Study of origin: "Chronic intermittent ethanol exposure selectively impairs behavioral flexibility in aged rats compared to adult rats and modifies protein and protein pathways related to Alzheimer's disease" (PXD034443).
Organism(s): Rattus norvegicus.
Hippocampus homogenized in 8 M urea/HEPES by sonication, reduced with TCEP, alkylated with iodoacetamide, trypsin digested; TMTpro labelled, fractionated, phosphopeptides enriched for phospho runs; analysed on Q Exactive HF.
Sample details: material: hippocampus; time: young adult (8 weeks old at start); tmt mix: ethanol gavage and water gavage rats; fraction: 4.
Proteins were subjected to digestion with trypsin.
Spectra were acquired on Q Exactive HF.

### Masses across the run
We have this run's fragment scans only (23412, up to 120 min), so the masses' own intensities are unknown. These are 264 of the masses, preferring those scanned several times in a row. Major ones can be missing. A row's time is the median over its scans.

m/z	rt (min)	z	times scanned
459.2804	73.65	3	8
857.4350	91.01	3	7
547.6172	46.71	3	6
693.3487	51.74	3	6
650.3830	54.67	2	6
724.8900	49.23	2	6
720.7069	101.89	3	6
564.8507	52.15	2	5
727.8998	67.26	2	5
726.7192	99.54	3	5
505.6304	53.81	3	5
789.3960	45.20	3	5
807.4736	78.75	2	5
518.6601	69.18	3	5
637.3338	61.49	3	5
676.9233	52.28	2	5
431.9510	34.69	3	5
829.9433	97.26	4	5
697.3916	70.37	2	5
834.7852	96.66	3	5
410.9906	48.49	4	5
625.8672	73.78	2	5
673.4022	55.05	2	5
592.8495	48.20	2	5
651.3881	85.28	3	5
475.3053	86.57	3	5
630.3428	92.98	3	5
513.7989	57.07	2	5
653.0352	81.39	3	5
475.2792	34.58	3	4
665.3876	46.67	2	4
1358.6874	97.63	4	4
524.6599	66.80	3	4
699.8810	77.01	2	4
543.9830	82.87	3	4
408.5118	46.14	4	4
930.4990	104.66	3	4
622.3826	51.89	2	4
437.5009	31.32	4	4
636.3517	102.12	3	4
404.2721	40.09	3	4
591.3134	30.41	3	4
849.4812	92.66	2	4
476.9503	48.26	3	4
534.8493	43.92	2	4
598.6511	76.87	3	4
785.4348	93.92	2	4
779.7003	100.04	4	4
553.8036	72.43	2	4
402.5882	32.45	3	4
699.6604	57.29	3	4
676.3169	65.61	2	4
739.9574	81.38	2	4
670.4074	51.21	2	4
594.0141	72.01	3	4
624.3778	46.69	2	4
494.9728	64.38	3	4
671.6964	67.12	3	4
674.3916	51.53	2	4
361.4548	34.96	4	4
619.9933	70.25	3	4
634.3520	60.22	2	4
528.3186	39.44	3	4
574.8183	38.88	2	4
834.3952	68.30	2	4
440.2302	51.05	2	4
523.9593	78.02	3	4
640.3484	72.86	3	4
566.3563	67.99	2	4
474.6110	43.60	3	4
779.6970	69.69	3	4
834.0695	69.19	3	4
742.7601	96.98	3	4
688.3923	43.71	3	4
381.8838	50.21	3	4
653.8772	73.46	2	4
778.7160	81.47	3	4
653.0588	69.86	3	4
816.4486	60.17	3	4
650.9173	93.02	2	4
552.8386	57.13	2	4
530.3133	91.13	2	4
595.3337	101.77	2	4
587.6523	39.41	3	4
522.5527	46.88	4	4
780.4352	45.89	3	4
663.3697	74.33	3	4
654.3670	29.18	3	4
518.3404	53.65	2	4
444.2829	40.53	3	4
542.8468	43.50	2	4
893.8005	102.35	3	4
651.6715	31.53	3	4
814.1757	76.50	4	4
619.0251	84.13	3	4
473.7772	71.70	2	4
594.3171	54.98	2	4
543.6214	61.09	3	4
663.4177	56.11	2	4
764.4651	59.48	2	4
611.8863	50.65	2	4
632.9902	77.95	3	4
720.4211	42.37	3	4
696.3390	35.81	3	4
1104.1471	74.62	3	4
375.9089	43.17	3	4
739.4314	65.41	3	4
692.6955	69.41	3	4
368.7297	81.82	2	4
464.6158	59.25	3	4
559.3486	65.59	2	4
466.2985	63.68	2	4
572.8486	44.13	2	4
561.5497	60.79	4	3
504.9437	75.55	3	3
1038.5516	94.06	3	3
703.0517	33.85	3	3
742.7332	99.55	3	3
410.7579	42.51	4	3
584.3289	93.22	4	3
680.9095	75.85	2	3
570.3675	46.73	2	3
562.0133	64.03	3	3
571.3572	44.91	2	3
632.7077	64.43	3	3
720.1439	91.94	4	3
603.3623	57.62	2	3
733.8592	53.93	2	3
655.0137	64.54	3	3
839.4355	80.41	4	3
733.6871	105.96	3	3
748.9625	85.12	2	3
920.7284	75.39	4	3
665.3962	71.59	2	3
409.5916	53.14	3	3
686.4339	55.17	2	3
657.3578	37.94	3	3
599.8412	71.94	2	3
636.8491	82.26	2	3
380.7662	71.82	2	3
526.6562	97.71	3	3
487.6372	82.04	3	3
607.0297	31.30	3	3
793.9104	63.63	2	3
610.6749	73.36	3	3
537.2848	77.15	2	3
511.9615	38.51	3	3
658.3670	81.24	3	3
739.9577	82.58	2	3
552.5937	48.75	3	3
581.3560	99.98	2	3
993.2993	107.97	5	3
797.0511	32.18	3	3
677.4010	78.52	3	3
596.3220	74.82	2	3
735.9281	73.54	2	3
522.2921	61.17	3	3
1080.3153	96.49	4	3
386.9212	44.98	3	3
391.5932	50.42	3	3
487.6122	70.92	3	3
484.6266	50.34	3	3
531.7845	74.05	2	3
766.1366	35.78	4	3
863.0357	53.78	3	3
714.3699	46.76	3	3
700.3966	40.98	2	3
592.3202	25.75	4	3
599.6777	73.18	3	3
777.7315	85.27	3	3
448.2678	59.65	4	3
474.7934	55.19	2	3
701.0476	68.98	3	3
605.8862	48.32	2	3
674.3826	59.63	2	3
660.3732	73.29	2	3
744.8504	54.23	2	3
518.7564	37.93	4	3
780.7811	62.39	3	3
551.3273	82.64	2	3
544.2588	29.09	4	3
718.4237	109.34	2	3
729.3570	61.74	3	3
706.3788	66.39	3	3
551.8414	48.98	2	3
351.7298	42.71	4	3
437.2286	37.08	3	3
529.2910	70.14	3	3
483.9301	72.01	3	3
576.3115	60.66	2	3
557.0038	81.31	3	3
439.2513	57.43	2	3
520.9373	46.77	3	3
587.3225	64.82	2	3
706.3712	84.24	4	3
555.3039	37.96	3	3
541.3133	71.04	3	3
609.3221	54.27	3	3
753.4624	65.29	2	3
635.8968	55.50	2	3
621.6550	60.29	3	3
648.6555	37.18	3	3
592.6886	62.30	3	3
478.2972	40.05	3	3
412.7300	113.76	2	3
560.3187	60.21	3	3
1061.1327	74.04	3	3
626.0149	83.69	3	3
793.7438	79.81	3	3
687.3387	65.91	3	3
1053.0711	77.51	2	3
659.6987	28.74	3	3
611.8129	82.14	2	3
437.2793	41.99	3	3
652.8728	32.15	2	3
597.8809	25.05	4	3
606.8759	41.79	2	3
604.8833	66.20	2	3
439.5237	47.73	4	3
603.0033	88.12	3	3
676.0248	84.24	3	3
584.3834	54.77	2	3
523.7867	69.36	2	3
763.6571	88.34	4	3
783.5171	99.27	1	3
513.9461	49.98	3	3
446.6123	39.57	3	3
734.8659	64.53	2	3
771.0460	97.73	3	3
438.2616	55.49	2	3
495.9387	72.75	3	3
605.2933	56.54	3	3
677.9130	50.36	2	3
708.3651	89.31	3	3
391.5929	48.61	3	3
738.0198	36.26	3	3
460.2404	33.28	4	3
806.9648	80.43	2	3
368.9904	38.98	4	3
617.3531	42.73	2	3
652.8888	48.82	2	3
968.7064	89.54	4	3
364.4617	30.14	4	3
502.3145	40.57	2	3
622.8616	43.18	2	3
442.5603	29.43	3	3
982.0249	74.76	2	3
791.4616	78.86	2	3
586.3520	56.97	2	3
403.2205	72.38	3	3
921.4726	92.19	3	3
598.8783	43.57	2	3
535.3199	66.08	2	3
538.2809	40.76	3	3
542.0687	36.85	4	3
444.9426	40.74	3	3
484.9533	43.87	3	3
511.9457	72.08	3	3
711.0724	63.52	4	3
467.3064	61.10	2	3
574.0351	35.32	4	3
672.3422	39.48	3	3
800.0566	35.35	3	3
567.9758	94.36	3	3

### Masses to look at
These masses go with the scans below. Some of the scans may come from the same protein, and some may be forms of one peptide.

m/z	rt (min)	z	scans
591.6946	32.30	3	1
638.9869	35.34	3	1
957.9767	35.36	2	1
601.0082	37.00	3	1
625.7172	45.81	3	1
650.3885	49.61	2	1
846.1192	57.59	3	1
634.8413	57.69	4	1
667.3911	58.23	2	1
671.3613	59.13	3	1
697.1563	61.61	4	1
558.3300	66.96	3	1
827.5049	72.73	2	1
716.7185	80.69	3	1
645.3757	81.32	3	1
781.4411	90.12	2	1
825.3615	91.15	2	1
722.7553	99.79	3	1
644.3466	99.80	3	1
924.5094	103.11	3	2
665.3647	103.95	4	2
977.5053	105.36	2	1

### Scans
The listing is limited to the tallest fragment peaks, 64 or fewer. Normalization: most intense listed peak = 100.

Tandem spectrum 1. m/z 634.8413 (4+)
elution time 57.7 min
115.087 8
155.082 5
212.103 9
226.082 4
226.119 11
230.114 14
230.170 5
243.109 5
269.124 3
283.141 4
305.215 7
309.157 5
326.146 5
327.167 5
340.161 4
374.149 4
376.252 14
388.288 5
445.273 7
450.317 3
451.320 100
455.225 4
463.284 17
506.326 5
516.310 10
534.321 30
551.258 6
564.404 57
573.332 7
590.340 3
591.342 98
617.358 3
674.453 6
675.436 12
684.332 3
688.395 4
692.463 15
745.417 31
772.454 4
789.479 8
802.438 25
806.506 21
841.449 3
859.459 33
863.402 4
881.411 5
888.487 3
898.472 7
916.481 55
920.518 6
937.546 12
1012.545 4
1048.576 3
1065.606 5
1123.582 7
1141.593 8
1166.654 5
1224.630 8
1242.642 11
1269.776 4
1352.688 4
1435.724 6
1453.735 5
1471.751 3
Annotation: 451.320 -> y1, 564.404 -> y2, 692.463 -> y3, 806.506 -> y4, 937.546 -> y5, 1065.606 -> y6, 1166.654 -> y7, 376.252 -> b1, 463.284 -> b2, 534.321 -> b3, 591.342 -> b4, 688.395 -> b5, 745.417 -> b6, 802.438 -> b7, 859.459 -> b8, 916.481 -> b9, 1141.593 -> b11, 1242.642 -> b12, 1471.751 -> b14, 674.453 -> y3-H2O, 675.436 -> y3-NH3, 789.479 -> y4-NH3, 920.518 -> y5-NH3, 1048.576 -> y6-NH3, 445.273 -> b2-H2O, 516.310 -> b3-H2O, 573.332 -> b4-H2O, 841.449 -> b8-H2O, 898.472 -> b9-H2O, 1123.582 -> b11-H2O, 1224.630 -> b12-H2O, 1352.688 -> b13-H2O, 1453.735 -> b14-H2O, 506.326 -> a3, 888.487 -> a9, 155.082 -> GP internal, 212.103 -> GPG internal, 226.119 -> PQ internal, 230.114 -> QT internal, 243.109 -> NQ internal, 269.124 -> GPGG internal, 283.141 -> GPQ internal, 309.157 -> PQT-H2O internal, 326.146 -> PGGGG internal, 327.167 -> PQT internal, 340.161 -> GGPQ internal, 374.149 -> QMN internal, 455.225 -> PQTQ internal, 684.332 -> PQTQTQ internal, 305.215 -> intact tag
Leading candidate: (+304.21)-ASAGPGGGGPQTQTQMNQLK(+304.21), 99%
From: Probable ATP-dependent RNA helicase DDX6 (Ddx6, D3ZD73)

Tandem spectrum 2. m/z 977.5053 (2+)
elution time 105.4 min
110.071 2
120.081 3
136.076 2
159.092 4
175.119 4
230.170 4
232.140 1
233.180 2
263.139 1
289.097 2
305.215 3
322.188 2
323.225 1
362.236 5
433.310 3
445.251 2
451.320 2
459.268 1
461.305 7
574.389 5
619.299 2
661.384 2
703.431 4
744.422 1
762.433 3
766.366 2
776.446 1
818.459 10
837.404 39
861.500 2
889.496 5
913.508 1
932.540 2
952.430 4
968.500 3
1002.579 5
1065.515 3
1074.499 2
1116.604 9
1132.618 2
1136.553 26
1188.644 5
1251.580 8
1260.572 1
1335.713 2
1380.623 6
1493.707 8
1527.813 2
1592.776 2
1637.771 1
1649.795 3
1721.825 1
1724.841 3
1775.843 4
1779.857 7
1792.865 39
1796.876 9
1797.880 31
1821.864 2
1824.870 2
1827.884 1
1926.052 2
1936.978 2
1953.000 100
Annotation: 175.119 -> y1, 232.140 -> y2, 459.268 -> y4, 619.299 -> y5, 766.366 -> y6, 837.404 -> y7, 952.430 -> y8, 1065.515 -> y9, 1136.553 -> y10, 1251.580 -> y11, 1380.623 -> y12, 1493.707 -> y13, 1592.776 -> y14, 362.236 -> b1, 461.305 -> b2, 574.389 -> b3, 703.431 -> b4, 818.459 -> b5, 889.496 -> b6, 1002.579 -> b7, 1188.644 -> b9, 1335.713 -> b10, 433.310 -> a2, 861.500 -> a6, 968.500 -> prec-H2O 2+, 289.097 -> C(+57.02)Q internal, 120.081 -> immonium F, 305.215 -> intact tag
Leading candidate: (+304.21)-GVLEDALDAFC(+57.02)QVGR, 99%
From: Solute carrier family 35 member F6 (Slc35f6, Q5RKH7)

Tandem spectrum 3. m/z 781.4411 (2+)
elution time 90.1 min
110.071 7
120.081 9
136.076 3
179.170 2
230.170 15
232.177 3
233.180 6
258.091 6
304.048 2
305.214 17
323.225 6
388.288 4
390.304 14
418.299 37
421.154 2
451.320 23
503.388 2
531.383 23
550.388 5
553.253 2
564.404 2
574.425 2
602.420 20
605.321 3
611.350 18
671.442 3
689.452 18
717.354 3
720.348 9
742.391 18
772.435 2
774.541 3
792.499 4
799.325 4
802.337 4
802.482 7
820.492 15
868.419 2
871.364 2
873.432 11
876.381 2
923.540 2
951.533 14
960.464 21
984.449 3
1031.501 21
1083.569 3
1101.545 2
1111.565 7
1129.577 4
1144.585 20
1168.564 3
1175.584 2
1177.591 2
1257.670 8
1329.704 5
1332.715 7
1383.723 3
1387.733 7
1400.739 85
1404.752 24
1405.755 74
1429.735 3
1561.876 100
Annotation: 451.320 -> y1, 611.350 -> y2, 742.391 -> y3, 873.432 -> y4, 960.464 -> y5, 1031.501 -> y6, 1144.585 -> y7, 418.299 -> b1, 531.383 -> b2, 602.420 -> b3, 689.452 -> b4, 820.492 -> b5, 951.533 -> b6, 1111.565 -> b7, 671.442 -> b4-H2O, 802.482 -> b5-H2O, 390.304 -> a1, 503.388 -> a2, 574.425 -> a3, 792.499 -> a5, 923.540 -> a6, 1083.569 -> a7, 772.435 -> prec-H2O 2+, 1561.876 -> prec, 421.154 -> ASMM internal, 305.214 -> intact tag
Leading candidate: (+304.21)-LLASMMC(+57.02)K(+304.21), 99%
From: Phosphoribosyl pyrophosphate synthase-associated protein 2 (Prpsap2, O08618)

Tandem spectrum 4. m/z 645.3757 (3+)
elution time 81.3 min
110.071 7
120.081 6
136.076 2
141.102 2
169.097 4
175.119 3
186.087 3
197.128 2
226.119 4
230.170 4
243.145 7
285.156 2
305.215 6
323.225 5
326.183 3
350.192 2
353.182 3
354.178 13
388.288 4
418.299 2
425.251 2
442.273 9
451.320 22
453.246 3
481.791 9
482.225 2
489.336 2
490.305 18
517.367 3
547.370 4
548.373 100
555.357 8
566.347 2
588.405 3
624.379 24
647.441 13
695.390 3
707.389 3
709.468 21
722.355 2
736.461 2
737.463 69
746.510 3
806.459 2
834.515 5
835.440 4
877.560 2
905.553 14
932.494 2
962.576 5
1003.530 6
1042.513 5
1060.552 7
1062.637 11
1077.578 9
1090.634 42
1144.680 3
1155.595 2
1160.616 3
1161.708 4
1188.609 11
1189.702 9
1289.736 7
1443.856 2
Annotation: 451.320 -> y1, 548.373 -> y2, 647.441 -> y3, 746.510 -> y4, 442.273 -> b1, 555.357 -> b2, 722.355 -> b3, 835.440 -> b4, 932.494 -> b5, 1003.530 -> b6, 1060.552 -> b7, 1188.609 -> b8, 624.379 -> b3-H3PO4, 737.463 -> b4-H3PO4, 834.515 -> b5-H3PO4, 905.553 -> b6-H3PO4, 962.576 -> b7-H3PO4, 481.791 -> b7-H3PO4 2+, 1090.634 -> b8-H3PO4, 1189.702 -> b9-H3PO4, 1160.616 -> a8, 141.102 -> PA-CO internal, 169.097 -> PA internal, 186.087 -> GQ internal, 197.128 -> VP internal, 226.119 -> PAG internal, 285.156 -> GQV internal, 354.178 -> PAGQ internal, 453.246 -> PAGQV internal, 110.071 -> immonium H, 305.215 -> intact tag
Leading candidate: (+304.21)-HLS(+79.97)LPAGQVVPK(+304.21), 99%
From: Hyccin PI4KA lipid kinase complex subunit 2 (Hycc2, A0ABK0LQQ4)

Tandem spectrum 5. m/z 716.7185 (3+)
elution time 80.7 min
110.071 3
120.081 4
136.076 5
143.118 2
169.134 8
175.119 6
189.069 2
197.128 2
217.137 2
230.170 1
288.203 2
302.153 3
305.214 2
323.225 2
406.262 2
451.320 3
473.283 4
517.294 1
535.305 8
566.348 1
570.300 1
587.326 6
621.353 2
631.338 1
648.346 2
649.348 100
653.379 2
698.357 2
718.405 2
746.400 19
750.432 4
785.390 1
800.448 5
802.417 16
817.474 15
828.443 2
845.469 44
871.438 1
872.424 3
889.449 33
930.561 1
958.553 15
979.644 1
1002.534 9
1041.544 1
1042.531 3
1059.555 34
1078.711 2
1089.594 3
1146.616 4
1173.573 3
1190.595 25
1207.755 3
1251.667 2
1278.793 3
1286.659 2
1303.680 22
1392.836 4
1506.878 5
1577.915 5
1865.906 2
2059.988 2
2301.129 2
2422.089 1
Annotation: 175.119 -> y1, 288.203 -> y2, 473.283 -> y4, 587.326 -> y5, 802.417 -> y7, 889.449 -> y8, 1002.534 -> y9, 1059.555 -> y10, 1190.595 -> y11, 1303.680 -> y12, 406.262 -> b1, 535.305 -> b2, 649.348 -> b3, 746.400 -> b4, 845.469 -> b5, 958.553 -> b6, 1089.594 -> b7, 1146.616 -> b8, 570.300 -> y5-NH3, 698.357 -> y6-NH3, 785.390 -> y7-NH3, 871.438 -> y8-H2O, 872.424 -> y8-NH3, 1041.544 -> y10-H2O, 1042.531 -> y10-NH3, 1173.573 -> y11-NH3, 1286.659 -> y12-NH3, 517.294 -> b2-H2O, 631.338 -> b3-H2O, 828.443 -> b5-NH3, 621.353 -> a3, 718.405 -> a4, 817.474 -> a5, 930.561 -> a6, 169.134 -> PV-CO internal, 189.069 -> MG internal, 197.128 -> PV internal, 302.153 -> IMG internal, 305.214 -> intact tag
Leading candidate: (+304.21)-TENPVIMGLSSQNGQLR, 99%
From: Probable ATP-dependent RNA helicase DDX6 (Ddx6, D3ZD73)

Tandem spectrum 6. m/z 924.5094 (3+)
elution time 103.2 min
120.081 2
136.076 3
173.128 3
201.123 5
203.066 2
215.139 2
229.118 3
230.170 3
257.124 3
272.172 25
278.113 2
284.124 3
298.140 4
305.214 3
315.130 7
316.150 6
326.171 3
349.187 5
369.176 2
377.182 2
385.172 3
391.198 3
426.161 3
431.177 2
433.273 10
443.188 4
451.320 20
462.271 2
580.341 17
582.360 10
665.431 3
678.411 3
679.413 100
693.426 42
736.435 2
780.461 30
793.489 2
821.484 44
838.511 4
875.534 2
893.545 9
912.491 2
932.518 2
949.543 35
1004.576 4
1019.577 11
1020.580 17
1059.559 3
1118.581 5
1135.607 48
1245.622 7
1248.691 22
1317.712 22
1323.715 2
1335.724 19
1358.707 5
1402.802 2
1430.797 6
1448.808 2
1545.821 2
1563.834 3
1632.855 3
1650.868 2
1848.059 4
Annotation: 451.320 -> y1, 582.360 -> y2, 679.413 -> y3, 780.461 -> y4, 893.545 -> y5, 1323.715 -> y9, 433.273 -> b1, 580.341 -> b2, 693.426 -> b3, 821.484 -> b4, 949.543 -> b5, 1020.580 -> b6, 1135.607 -> b7, 1248.691 -> b8, 1335.724 -> b9, 1448.808 -> b10, 1563.834 -> b11, 1650.868 -> b12, 875.534 -> y5-H2O, 1004.576 -> y6-H2O, 932.518 -> b5-NH3, 1118.581 -> b7-NH3, 1317.712 -> b9-H2O, 1430.797 -> b10-H2O, 1545.821 -> b11-H2O, 1632.855 -> b12-H2O, 665.431 -> a3, 793.489 -> a4, 173.128 -> LS-CO internal, 201.123 -> LS internal, 203.066 -> DS internal, 215.139 -> LT internal, 229.118 -> DL internal, 257.124 -> QQ internal, 298.140 -> DLS-H2O internal, 315.130 -> QAD internal, 316.150 -> DLS internal, 431.177 -> DSVE internal, 443.188 -> QQAD internal, 120.081 -> immonium F, 305.214 -> intact tag
Leading candidate: (+304.21)-QFLQQADLSIDSVELTPMK(+304.21), 99%
From: Hyccin PI4KA lipid kinase complex subunit 2 (Hycc2, A0ABK0LQQ4)

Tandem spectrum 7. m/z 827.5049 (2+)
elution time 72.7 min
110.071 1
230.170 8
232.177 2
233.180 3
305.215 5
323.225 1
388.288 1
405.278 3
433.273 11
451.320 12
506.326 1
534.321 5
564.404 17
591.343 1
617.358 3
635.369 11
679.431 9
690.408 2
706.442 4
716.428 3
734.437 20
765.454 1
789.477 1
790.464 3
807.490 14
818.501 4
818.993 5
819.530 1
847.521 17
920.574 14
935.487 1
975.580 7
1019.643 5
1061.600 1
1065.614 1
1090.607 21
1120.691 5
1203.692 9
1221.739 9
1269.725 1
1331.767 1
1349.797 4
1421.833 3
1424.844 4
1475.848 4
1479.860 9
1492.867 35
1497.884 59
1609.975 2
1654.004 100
Annotation: 451.320 -> y1, 564.404 -> y2, 679.431 -> y3, 807.490 -> y4, 920.574 -> y5, 1019.643 -> y6, 1120.691 -> y7, 1221.739 -> y8, 433.273 -> b1, 534.321 -> b2, 635.369 -> b3, 734.437 -> b4, 847.521 -> b5, 975.580 -> b6, 1090.607 -> b7, 1203.692 -> b8, 789.477 -> y4-H2O, 790.464 -> y4-NH3, 617.358 -> b3-H2O, 716.428 -> b4-H2O, 405.278 -> a1, 506.326 -> a2, 706.442 -> a4, 819.530 -> a5, 818.501 -> prec-H2O 2+, 818.993 -> prec-NH3 2+, 1654.004 -> prec, 305.215 -> intact tag
Leading candidate: (+304.21)-QTTVIQDLK(+304.21), 99%
From: Early endosome antigen 1 (Eea1, A0A8I6AIN6)

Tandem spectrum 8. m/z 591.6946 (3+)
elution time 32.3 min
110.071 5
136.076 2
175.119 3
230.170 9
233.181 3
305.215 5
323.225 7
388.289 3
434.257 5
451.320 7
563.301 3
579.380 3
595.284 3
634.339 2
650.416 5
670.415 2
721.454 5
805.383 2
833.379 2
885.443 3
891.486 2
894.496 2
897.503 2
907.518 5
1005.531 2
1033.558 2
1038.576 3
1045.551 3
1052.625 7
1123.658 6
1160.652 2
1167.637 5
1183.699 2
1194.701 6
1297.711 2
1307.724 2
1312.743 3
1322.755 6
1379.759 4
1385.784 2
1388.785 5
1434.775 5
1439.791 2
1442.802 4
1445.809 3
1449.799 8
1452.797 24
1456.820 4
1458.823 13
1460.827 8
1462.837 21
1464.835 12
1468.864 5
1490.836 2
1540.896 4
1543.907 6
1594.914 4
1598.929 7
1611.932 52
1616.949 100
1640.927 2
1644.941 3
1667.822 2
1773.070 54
Annotation: 451.320 -> y1, 579.380 -> y2, 650.416 -> y3, 721.454 -> y4, 907.518 -> y6, 670.415 -> y7 2+, 434.257 -> b1, 1052.625 -> b4, 1123.658 -> b5, 1194.701 -> b6, 1322.755 -> b7, 1773.070 -> prec, 305.215 -> intact tag
Leading candidate: (+304.21)-EK(+304.21)GEAAQK(+304.21), 90%
From: Early endosome antigen 1 (Eea1, A0A8I6AIN6)

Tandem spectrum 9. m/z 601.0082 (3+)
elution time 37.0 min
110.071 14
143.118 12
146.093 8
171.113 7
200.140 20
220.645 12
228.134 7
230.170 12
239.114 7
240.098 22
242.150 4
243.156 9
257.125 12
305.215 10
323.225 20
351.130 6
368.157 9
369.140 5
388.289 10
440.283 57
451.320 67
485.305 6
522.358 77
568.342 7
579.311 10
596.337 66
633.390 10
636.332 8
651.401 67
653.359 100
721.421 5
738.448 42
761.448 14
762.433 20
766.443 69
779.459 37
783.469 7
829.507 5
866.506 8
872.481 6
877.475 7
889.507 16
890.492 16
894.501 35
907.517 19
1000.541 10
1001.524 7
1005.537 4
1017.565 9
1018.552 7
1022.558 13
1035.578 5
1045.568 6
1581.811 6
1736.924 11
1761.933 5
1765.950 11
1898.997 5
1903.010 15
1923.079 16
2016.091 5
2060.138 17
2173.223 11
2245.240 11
Annotation: 451.320 -> y1, 522.358 -> y2, 651.401 -> y3, 779.459 -> y4, 907.517 -> y5, 1035.578 -> y6, 596.337 -> b2, 653.359 -> b3, 766.443 -> b4, 894.501 -> b5, 1022.558 -> b6, 633.390 -> y3-H2O, 761.448 -> y4-H2O, 762.433 -> y4-NH3, 889.507 -> y5-H2O, 890.492 -> y5-NH3, 1017.565 -> y6-H2O, 1018.552 -> y6-NH3, 579.311 -> b2-NH3, 636.332 -> b3-NH3, 877.475 -> b5-NH3, 1005.537 -> b6-NH3, 440.283 -> a1, 568.342 -> a2, 738.448 -> a4, 866.506 -> a5, 143.118 -> GL-CO internal, 171.113 -> GL internal, 242.150 -> LQ internal, 257.125 -> QQ internal, 305.215 -> intact tag
Leading candidate: (+304.21)-YQGLQQQEAK(+304.21), 99%
From: Early endosome antigen 1 (Eea1, A0A8I6AIN6)

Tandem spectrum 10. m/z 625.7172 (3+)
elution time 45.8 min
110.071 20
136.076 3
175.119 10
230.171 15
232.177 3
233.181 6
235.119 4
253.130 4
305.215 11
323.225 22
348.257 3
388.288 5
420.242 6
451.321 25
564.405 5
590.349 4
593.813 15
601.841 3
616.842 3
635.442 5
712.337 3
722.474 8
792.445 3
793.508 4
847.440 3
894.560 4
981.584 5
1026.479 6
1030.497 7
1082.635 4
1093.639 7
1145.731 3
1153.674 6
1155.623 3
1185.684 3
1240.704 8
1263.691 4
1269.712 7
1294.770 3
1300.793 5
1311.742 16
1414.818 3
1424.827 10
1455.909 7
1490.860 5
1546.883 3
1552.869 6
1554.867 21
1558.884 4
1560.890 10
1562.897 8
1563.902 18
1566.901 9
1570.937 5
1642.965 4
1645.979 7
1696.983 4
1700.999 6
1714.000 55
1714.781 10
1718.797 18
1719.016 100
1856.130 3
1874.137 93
Annotation: 451.321 -> y1, 564.405 -> y2, 635.442 -> y3, 722.474 -> y4, 793.508 -> y5, 894.560 -> y6, 1455.909 -> y8, 420.242 -> b1, 981.584 -> b3, 1082.635 -> b4, 1153.674 -> b5, 1240.704 -> b6, 1311.742 -> b7, 1424.827 -> b8, 305.215 -> intact tag
Leading candidate: (+304.21)-DK(+304.21)ETASAIK(+304.21), 99%
From: Hyccin PI4KA lipid kinase complex subunit 2 (Hycc2, A0ABK0LQQ4)

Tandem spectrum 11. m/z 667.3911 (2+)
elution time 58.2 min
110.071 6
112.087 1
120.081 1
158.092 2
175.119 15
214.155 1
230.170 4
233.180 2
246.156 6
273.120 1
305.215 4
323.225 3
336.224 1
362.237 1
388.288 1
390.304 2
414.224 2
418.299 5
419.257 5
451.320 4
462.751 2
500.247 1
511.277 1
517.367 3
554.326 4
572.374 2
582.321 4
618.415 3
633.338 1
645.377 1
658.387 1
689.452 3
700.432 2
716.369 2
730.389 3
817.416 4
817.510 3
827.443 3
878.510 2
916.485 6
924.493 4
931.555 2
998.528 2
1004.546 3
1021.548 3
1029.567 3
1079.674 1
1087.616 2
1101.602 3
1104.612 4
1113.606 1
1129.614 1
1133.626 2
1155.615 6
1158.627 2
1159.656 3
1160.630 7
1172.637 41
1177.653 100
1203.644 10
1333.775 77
Annotation: 175.119 -> y1, 716.369 -> y6, 817.416 -> y7, 916.485 -> y8, 418.299 -> b1, 517.367 -> b2, 618.415 -> b3, 689.452 -> b4, 817.510 -> b5, 931.555 -> b6, 1159.656 -> b8, 158.092 -> y1-NH3, 273.120 -> y2-NH3, 500.247 -> y4-NH3, 390.304 -> a1, 658.387 -> prec-H2O 2+, 1333.775 -> prec, 112.087 -> immonium R-NH3, 305.215 -> intact tag
Leading candidate: (+304.21)-LVTAQNLDR, 90%
From: Protocadherin gamma a7 (Pcdhga7, I6LBX4)

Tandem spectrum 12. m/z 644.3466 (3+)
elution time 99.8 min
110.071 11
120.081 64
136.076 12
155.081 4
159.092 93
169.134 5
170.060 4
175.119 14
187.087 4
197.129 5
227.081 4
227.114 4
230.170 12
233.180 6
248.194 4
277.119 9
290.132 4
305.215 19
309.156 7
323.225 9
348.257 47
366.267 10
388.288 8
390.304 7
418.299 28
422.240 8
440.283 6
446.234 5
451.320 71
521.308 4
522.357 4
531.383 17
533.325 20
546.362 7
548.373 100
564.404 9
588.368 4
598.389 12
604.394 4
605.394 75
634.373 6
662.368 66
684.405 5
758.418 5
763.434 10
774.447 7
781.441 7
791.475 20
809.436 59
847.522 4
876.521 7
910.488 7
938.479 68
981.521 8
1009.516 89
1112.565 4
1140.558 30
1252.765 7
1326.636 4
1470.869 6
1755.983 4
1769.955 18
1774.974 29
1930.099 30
Annotation: 451.320 -> y1, 548.373 -> y2, 605.394 -> y3, 791.475 -> y4, 418.299 -> b1, 533.325 -> b2, 662.368 -> b3, 809.436 -> b4, 938.479 -> b5, 1009.516 -> b6, 1140.558 -> b7, 1326.636 -> b8, 588.368 -> y3-NH3, 774.447 -> y4-NH3, 390.304 -> a1, 634.373 -> a3, 781.441 -> a4, 910.488 -> a5, 981.521 -> a6, 1112.565 -> a7, 155.081 -> GP internal, 277.119 -> EF internal, 120.081 -> immonium F, 159.092 -> immonium W, 305.215 -> intact tag
Leading candidate: (+304.21)-IDEFEAMWGPK(+304.21), 99%
From: Radixin (Rdx, Q5PQK5)

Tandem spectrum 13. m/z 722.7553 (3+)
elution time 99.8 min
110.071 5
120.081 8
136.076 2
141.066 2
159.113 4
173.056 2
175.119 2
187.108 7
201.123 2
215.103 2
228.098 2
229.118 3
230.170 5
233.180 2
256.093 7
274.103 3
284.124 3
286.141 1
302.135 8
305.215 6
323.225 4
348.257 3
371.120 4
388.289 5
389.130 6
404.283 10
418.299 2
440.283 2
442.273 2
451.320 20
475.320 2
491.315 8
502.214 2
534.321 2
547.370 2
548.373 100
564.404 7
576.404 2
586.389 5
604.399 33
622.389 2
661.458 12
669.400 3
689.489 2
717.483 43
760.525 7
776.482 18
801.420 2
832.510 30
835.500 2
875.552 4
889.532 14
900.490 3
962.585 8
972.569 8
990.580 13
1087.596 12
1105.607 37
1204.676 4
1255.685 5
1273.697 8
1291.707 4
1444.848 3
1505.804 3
Annotation: 451.320 -> y1, 548.373 -> y2, 661.458 -> y3, 776.482 -> y4, 875.552 -> y5, 962.585 -> y6, 404.283 -> b1, 491.315 -> b2, 604.399 -> b3, 717.483 -> b4, 832.510 -> b5, 889.532 -> b6, 990.580 -> b7, 1105.607 -> b8, 1204.676 -> b9, 1291.707 -> b10, 1505.804 -> b12, 586.389 -> b3-H2O, 972.569 -> b7-H2O, 1087.596 -> b8-H2O, 1273.697 -> b10-H2O, 576.404 -> a3, 689.489 -> a4, 159.113 -> VS-CO internal, 173.056 -> DG internal, 187.108 -> VS internal, 201.123 -> SL internal, 215.103 -> DV internal, 229.118 -> LD internal, 256.093 -> DGT-H2O internal, 274.103 -> DGT internal, 284.124 -> DVS-H2O internal, 286.141 -> LDG internal, 302.135 -> DVS internal, 389.130 -> DGTD internal, 305.215 -> intact tag
Leading candidate: (+304.21)-VSLLDGTDVSVDLPK(+304.21), 99%
From: Band 4.1-like protein 5 (Epb41l5, Q5FVG2)

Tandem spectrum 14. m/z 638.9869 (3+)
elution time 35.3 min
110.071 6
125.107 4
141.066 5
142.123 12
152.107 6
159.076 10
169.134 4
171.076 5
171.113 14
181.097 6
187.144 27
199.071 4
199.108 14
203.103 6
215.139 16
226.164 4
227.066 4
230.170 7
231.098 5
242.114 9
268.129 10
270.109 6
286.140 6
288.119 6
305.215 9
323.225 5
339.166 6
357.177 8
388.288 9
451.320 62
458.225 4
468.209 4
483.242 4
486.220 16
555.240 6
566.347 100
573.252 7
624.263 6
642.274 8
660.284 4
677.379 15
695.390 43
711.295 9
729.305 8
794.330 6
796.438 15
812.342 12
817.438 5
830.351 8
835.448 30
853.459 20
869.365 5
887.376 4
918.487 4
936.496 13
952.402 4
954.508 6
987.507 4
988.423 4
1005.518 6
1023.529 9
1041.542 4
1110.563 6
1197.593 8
Annotation: 451.320 -> y1, 226.164 -> y1 2+, 566.347 -> y2, 695.390 -> y3, 796.438 -> y4, 853.459 -> y5, 954.508 -> y6, 1041.542 -> y7, 215.139 -> b2, 677.379 -> y3-H2O, 835.448 -> y5-H2O, 936.496 -> y6-H2O, 1023.529 -> y7-H2O, 1110.563 -> y8-H2O, 1197.593 -> y9-H2O, 187.144 -> a2, 141.066 -> SA-H2O internal, 159.076 -> SA internal, 171.113 -> TP-CO internal, 181.097 -> TP-H2O internal, 199.108 -> TP internal, 203.103 -> TE-CO internal, 231.098 -> TE internal, 268.129 -> PTS-H2O internal, 270.109 -> SAE-H2O internal, 286.140 -> PTS internal, 288.119 -> SAE internal, 357.177 -> PTSA internal, 486.220 -> PTSAE internal, 573.252 -> PTSAES internal, 305.215 -> intact tag
Leading candidate: LTPTSAESSSTGTEDK(+304.21), 99%
From: Sequestosome-1 (Sqstm1, O08623)

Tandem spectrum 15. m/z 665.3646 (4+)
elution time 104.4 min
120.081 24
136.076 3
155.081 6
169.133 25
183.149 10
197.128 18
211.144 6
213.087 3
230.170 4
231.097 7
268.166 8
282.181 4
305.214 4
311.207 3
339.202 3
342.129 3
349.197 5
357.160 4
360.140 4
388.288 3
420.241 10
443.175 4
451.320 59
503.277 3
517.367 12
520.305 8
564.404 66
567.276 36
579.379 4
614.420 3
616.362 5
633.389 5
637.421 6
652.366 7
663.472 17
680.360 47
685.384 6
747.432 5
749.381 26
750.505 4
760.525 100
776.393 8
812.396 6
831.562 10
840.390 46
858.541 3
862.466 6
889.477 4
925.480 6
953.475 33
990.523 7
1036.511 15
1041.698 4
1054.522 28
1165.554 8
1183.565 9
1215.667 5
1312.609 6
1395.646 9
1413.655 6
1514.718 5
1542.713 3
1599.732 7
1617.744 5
Annotation: 451.320 -> y1, 564.404 -> y2, 663.472 -> y3, 760.525 -> y4, 831.562 -> y5, 1041.698 -> y7, 420.241 -> b1, 567.276 -> b2, 680.360 -> b3, 840.390 -> b4, 953.475 -> b5, 1054.522 -> b6, 1183.565 -> b7, 1312.609 -> b8, 1413.655 -> b9, 1617.744 -> b11, 503.277 -> b2-CH4SO, 616.362 -> b3-CH4SO, 776.393 -> b4-CH4SO, 889.477 -> b5-CH4SO, 990.523 -> b6-CH4SO, 1036.511 -> b6-H2O, 1165.554 -> b7-H2O, 1395.646 -> b9-H2O, 1542.713 -> b10-H2O, 1599.732 -> b11-H2O, 652.366 -> a3, 812.396 -> a4, 925.480 -> a5, 155.081 -> GP internal, 169.133 -> PV-CO internal, 183.149 -> PL-CO internal, 197.128 -> PV internal, 211.144 -> PL internal, 213.087 -> TE-H2O internal, 231.097 -> TE internal, 268.166 -> GPL internal, 282.181 -> PLA internal, 339.202 -> GPLA internal, 342.129 -> TEE-H2O internal, 360.140 -> TEE internal, 120.081 -> immonium F, 305.214 -> intact tag
Leading candidate: (+304.21)-DM(+15.99)LC(+57.02)ITEETFGPLAPVIK(+304.21), 99%
From: a variant or close relative of Succinate-semialdehyde dehydrogenase, mitochondrial (Aldh5a1, P51650)

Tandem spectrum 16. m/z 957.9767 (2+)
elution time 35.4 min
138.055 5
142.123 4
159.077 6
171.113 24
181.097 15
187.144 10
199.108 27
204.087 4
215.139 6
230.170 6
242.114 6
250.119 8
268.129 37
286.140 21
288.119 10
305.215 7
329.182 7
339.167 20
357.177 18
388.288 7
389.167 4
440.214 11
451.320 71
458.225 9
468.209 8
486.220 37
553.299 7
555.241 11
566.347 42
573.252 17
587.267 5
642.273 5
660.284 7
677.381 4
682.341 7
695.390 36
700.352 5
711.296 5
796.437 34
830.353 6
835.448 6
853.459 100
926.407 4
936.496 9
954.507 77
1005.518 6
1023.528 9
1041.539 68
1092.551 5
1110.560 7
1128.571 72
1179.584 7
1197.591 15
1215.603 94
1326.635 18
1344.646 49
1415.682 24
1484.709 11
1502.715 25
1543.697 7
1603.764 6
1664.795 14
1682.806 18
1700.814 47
The same neutral mass as scan 14, in a different charge state and at about the same time. Recurring here: that scan's b2, y1, y2, y3, y4, y5, y6 and y7.
Annotation: 451.320 -> y1, 566.347 -> y2, 695.390 -> y3, 796.437 -> y4, 853.459 -> y5, 954.507 -> y6, 1041.539 -> y7, 1128.571 -> y8, 1215.603 -> y9, 1344.646 -> y10, 1415.682 -> y11, 1502.715 -> y12, 1603.764 -> y13, 1700.814 -> y14, 215.139 -> b2, 700.352 -> b7, 677.381 -> y3-H2O, 835.448 -> y5-H2O, 936.496 -> y6-H2O, 1023.528 -> y7-H2O, 1110.560 -> y8-H2O, 1197.591 -> y9-H2O, 1326.635 -> y10-H2O, 1484.709 -> y12-H2O, 1682.806 -> y14-H2O, 553.299 -> b6-H2O, 682.341 -> b7-H2O, 187.144 -> a2, 159.077 -> SA internal, 171.113 -> TP-CO internal, 181.097 -> TP-H2O internal, 199.108 -> TP internal, 268.129 -> PTS-H2O internal, 286.140 -> PTS internal, 288.119 -> SAE internal, 357.177 -> PTSA internal, 389.167 -> TSAE internal, 486.220 -> PTSAE internal, 573.252 -> PTSAES internal, 305.215 -> intact tag
Leading candidate: LTPTSAESSSTGTEDK(+304.21), 99%
From: Sequestosome-1 (Sqstm1, O08623)

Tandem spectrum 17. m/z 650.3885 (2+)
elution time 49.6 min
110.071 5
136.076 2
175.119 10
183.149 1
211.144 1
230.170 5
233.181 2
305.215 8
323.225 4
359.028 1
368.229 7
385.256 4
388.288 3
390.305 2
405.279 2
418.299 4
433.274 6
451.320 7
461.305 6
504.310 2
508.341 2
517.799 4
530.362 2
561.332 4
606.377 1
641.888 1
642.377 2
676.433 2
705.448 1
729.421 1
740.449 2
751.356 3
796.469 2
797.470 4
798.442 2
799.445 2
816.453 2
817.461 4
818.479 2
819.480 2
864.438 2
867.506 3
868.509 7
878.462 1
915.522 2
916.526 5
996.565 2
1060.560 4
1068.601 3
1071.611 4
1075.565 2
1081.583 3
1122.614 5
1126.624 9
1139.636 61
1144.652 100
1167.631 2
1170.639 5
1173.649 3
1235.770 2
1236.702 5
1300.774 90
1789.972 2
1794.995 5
Annotation: 175.119 -> y1, 385.256 -> y3, 796.469 -> y8, 867.506 -> y9, 433.274 -> b1, 504.310 -> b2, 561.332 -> b3, 729.421 -> b5, 816.453 -> b6, 915.522 -> b7, 368.229 -> y3-NH3, 798.442 -> b6-H2O, 405.279 -> a1, 305.215 -> intact tag
Leading candidate: (+304.21)-QAGPASVPLR, 90%
From: Protein disulfide-isomerase A3 (Pdia3, P11598)

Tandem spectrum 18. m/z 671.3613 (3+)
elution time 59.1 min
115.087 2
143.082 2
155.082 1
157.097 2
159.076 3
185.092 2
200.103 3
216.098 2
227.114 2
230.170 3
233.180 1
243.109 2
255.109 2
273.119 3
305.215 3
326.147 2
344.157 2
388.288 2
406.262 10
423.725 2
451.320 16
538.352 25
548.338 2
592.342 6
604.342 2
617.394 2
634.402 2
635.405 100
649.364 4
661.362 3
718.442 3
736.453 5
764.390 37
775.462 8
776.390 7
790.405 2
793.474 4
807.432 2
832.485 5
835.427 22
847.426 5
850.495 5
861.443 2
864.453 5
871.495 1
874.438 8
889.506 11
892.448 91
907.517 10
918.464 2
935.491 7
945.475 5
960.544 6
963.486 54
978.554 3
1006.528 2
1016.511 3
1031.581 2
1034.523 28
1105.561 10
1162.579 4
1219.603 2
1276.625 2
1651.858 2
Annotation: 451.320 -> y1, 538.352 -> y2, 635.405 -> y3, 736.453 -> y4, 793.474 -> y5, 850.495 -> y6, 907.517 -> y7, 978.554 -> y8, 406.262 -> b1, 592.342 -> b2, 649.364 -> b3, 764.390 -> b4, 835.427 -> b5, 892.448 -> b6, 963.486 -> b7, 1034.523 -> b8, 1105.561 -> b9, 1162.579 -> b10, 1219.603 -> b11, 1276.625 -> b12, 617.394 -> y3-H2O, 718.442 -> y4-H2O, 775.462 -> y5-H2O, 832.485 -> y6-H2O, 889.506 -> y7-H2O, 960.544 -> y8-H2O, 1031.581 -> y9-H2O, 874.438 -> b6-H2O, 945.475 -> b7-H2O, 1016.511 -> b8-H2O, 807.432 -> a5, 864.453 -> a6, 935.491 -> a7, 1006.528 -> a8, 115.087 -> AA-CO internal, 143.082 -> AA internal, 157.097 -> PS-CO internal, 159.076 -> GT internal, 185.092 -> PS internal, 200.103 -> AGA internal, 216.098 -> GGT internal, 243.109 -> AGGG internal, 273.119 -> GGGT internal, 305.215 -> intact tag
Leading candidate: (+304.21)-TWGDAGAAAGGGTPSK(+304.21), 99%
From: cAMP-dependent protein kinase type II-beta regulatory subunit (Prkar2b, P12369)

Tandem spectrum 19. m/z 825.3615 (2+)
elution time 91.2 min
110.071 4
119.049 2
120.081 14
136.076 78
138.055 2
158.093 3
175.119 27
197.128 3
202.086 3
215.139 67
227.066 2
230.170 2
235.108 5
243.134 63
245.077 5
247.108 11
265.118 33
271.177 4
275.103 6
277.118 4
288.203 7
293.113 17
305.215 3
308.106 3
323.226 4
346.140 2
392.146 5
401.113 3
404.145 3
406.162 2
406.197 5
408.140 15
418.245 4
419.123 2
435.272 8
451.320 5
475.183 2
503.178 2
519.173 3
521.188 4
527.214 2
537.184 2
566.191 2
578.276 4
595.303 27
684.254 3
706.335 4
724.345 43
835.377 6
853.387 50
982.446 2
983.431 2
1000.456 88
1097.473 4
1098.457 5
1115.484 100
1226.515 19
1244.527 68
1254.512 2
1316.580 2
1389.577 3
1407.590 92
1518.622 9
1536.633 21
Annotation: 175.119 -> y1, 288.203 -> y2, 435.272 -> y3, 595.303 -> y4, 724.345 -> y5, 853.387 -> y6, 1000.456 -> y7, 1115.484 -> y8, 1244.527 -> y9, 1407.590 -> y10, 1536.633 -> y11, 243.134 -> b2, 406.197 -> b3, 158.093 -> y1-NH3, 271.177 -> y2-NH3, 418.245 -> y3-NH3, 578.276 -> y4-NH3, 706.335 -> y5-H2O, 835.377 -> y6-H2O, 982.446 -> y7-H2O, 983.431 -> y7-NH3, 1097.473 -> y8-H2O, 1098.457 -> y8-NH3, 1226.515 -> y9-H2O, 1389.577 -> y10-H2O, 1518.622 -> y11-H2O, 215.139 -> a2, 227.066 -> ED-H2O internal, 245.077 -> ED internal, 265.118 -> EY-CO internal, 275.103 -> EY-H2O internal, 277.118 -> FE internal, 293.113 -> EY internal, 308.106 -> C(+57.02)F internal, 392.146 -> EDF internal, 401.113 -> EEC(+57.02)-H2O internal, 406.162 -> FEE internal, 408.140 -> YED internal, 419.123 -> EEC(+57.02) internal, 521.188 -> EDFE internal, 537.184 -> EYED internal, 566.191 -> FEEC(+57.02) internal, 120.081 -> immonium F, 136.076 -> immonium Y
Leading candidate: IEYEDFEEC(+57.02)FLR, 99%
From: NADH dehydrogenase [ubiquinone] iron-sulfur protein 5 (rCG_31129, A6IS32)

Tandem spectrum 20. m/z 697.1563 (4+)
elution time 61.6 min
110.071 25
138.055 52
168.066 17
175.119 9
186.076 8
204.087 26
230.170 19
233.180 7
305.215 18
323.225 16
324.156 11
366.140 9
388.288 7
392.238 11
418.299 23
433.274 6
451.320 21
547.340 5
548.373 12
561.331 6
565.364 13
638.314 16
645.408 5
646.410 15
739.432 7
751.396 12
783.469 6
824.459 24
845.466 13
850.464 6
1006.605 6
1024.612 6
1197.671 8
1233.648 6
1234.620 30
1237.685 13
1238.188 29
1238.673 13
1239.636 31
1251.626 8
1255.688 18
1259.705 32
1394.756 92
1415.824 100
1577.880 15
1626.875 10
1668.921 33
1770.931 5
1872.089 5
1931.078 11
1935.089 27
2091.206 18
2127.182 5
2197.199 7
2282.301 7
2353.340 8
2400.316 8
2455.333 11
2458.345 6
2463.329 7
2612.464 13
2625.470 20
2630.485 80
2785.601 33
Relative to scan 17, this peptide measures about 1485.83 Da heavier. Shared peaks include that scan's b1 and b3. Shifted by that mass: that scan's y8 to 2282.301 (y15 here), y9 to 2353.340 (y16 here).
Annotation: 451.320 -> y1, 2282.301 -> y15, 2353.340 -> y16, 433.274 -> b1, 561.331 -> b3, 1626.875 -> b13, 2785.601 -> prec, 305.215 -> intact tag
Leading candidate: (+304.21)-QAGPASVPLRTEDEFK(+304.21)K(+304.21), 90%
From: Protein disulfide-isomerase A3 (Pdia3, P11598)

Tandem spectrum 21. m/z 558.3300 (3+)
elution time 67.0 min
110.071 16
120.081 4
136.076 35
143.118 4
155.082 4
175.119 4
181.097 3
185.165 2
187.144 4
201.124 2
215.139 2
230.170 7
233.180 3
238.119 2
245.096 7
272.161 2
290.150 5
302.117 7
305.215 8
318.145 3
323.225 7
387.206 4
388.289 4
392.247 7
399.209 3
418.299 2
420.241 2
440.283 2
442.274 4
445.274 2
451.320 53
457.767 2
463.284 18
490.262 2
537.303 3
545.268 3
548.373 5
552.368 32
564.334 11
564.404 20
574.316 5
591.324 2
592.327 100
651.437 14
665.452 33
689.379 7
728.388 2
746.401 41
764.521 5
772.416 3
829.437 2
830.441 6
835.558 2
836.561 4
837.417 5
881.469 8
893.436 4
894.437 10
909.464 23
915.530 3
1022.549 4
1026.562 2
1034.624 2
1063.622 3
Annotation: 451.320 -> y1, 552.368 -> y2, 651.437 -> y3, 764.521 -> y4, 392.247 -> b1, 463.284 -> b2, 592.327 -> b3, 689.379 -> b4, 746.401 -> b5, 909.464 -> b6, 1022.549 -> b7, 445.274 -> b2-H2O, 574.316 -> b3-H2O, 728.388 -> b5-H2O, 564.334 -> a3, 881.469 -> a6, 155.082 -> PG internal, 201.124 -> VT internal, 318.145 -> PGY internal, 136.076 -> immonium Y, 305.215 -> intact tag
Leading candidate: (+304.21)-SAEPGYLVTK(+304.21), 99%
From: Protocadherin gamma a7 (Pcdhga7, I6LBX4)

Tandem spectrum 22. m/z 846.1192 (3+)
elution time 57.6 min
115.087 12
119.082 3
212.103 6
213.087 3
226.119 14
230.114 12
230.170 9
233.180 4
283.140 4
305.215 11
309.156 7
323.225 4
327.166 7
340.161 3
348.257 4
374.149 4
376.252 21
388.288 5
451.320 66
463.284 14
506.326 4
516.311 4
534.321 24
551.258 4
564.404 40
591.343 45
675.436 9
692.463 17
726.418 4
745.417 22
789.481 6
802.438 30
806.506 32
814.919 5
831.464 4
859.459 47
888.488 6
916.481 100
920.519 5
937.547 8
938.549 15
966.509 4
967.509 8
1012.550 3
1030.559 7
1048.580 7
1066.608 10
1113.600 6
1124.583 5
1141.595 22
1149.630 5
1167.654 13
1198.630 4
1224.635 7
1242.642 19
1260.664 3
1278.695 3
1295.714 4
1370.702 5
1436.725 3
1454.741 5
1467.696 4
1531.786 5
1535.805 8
Same neutral mass as scan 1, at another charge and at about the same time. The peaks in common include scan 1's b9, b11, b12, y1, y2, y3, y4 and y5.
Annotation: 451.320 -> y1, 564.404 -> y2, 692.463 -> y3, 806.506 -> y4, 937.547 -> y5, 376.252 -> b1, 463.284 -> b2, 534.321 -> b3, 591.343 -> b4, 745.417 -> b6, 802.438 -> b7, 859.459 -> b8, 916.481 -> b9, 1141.595 -> b11, 1242.642 -> b12, 1370.702 -> b13, 675.436 -> y3-NH3, 789.481 -> y4-NH3, 920.519 -> y5-NH3, 1048.580 -> y6-NH3, 1149.630 -> y7-NH3, 516.311 -> b3-H2O, 1224.635 -> b12-H2O, 348.257 -> a1, 506.326 -> a3, 831.464 -> a8, 888.488 -> a9, 1113.600 -> a11, 212.103 -> GPG internal, 226.119 -> PQ internal, 230.114 -> QT internal, 283.140 -> GPQ internal, 309.156 -> PQT-H2O internal, 327.166 -> PQT internal, 340.161 -> GGPQ internal, 374.149 -> QMN internal, 305.215 -> intact tag
Leading candidate: (+304.21)-ASAGPGGGGPQTQTQMNQLK(+304.21), 99%
From: Probable ATP-dependent RNA helicase DDX6 (Ddx6, D3ZD73)

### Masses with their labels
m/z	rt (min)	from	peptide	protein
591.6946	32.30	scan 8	(+304.21)-EK(+304.21)GEAAQK(+304.21)	Eea1
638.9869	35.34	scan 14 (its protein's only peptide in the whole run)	LTPTSAESSSTGTEDK(+304.21)	Sqstm1 (rests on one peptide)
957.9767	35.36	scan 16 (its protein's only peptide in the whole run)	LTPTSAESSSTGTEDK(+304.21)	Sqstm1 (rests on one peptide)
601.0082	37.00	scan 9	(+304.21)-YQGLQQQEAK(+304.21)	Eea1
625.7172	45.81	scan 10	(+304.21)-DK(+304.21)ETASAIK(+304.21)	Hycc2
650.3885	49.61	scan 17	(+304.21)-QAGPASVPLR	Pdia3
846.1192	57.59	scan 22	(+304.21)-ASAGPGGGGPQTQTQMNQLK(+304.21)	Ddx6
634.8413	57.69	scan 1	(+304.21)-ASAGPGGGGPQTQTQMNQLK(+304.21)	Ddx6
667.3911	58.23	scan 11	(+304.21)-LVTAQNLDR	Pcdhga7
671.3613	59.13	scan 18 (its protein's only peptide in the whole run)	(+304.21)-TWGDAGAAAGGGTPSK(+304.21)	Prkar2b (rests on one peptide)
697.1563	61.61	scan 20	(+304.21)-QAGPASVPLRTEDEFK(+304.21)K(+304.21)	Pdia3
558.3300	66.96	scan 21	(+304.21)-SAEPGYLVTK(+304.21)	Pcdhga7
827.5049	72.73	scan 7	(+304.21)-QTTVIQDLK(+304.21)	Eea1
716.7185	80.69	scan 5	(+304.21)-TENPVIMGLSSQNGQLR	Ddx6
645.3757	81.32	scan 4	(+304.21)-HLS(+79.97)LPAGQVVPK(+304.21)	Hycc2
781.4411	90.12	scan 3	(+304.21)-LLASMMC(+57.02)K(+304.21)	Prpsap2
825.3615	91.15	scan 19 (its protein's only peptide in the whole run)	IEYEDFEEC(+57.02)FLR	NADH dehydrogenase [ubiquinone] iron-sulfur protein 5 (A6IS32) (rests on one peptide)
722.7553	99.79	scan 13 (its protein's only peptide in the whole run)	(+304.21)-VSLLDGTDVSVDLPK(+304.21)	Epb41l5 (rests on one peptide)
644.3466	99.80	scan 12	(+304.21)-IDEFEAMWGPK(+304.21)	Rdx
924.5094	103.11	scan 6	(+304.21)-QFLQQADLSIDSVELTPMK(+304.21)	Hycc2
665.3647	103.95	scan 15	(+304.21)-DM(+15.99)LC(+57.02)ITEETFGPLAPVIK(+304.21)	a variant or close relative of Aldh5a1
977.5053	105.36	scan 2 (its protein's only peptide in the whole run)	(+304.21)-GVLEDALDAFC(+57.02)QVGR	Slc35f6 (rests on one peptide)

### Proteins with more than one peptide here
- Scans 1, 5 and 22: 2 peptides of Probable ATP-dependent RNA helicase DDX6 (Ddx6, D3ZD73). These scans cover residues 6-22 and 27-46 of its 483 residues.
- Scans 4, 6 and 10: 3 peptides of Hyccin PI4KA lipid kinase complex subunit 2 (Hycc2, A0ABK0LQQ4). These scans cover residues 473-481, 494-512 and 514-525 of its 616 residues.
- Scans 7, 8 and 9: 3 peptides of Early endosome antigen 1 (Eea1, A0A8I6AIN6). These scans cover residues 263-272, 350-358 and 516-523 of its 1558 residues.
- Scans 11 and 21: 2 peptides of Protocadherin gamma a7 (Pcdhga7, I6LBX4). These scans cover residues 406-414 and 583-592 of its 934 residues.
- Scans 17 and 20: 2 peptides of Protein disulfide-isomerase A3 (Pdia3, P11598). These scans cover residues 131-147 of its 505 residues.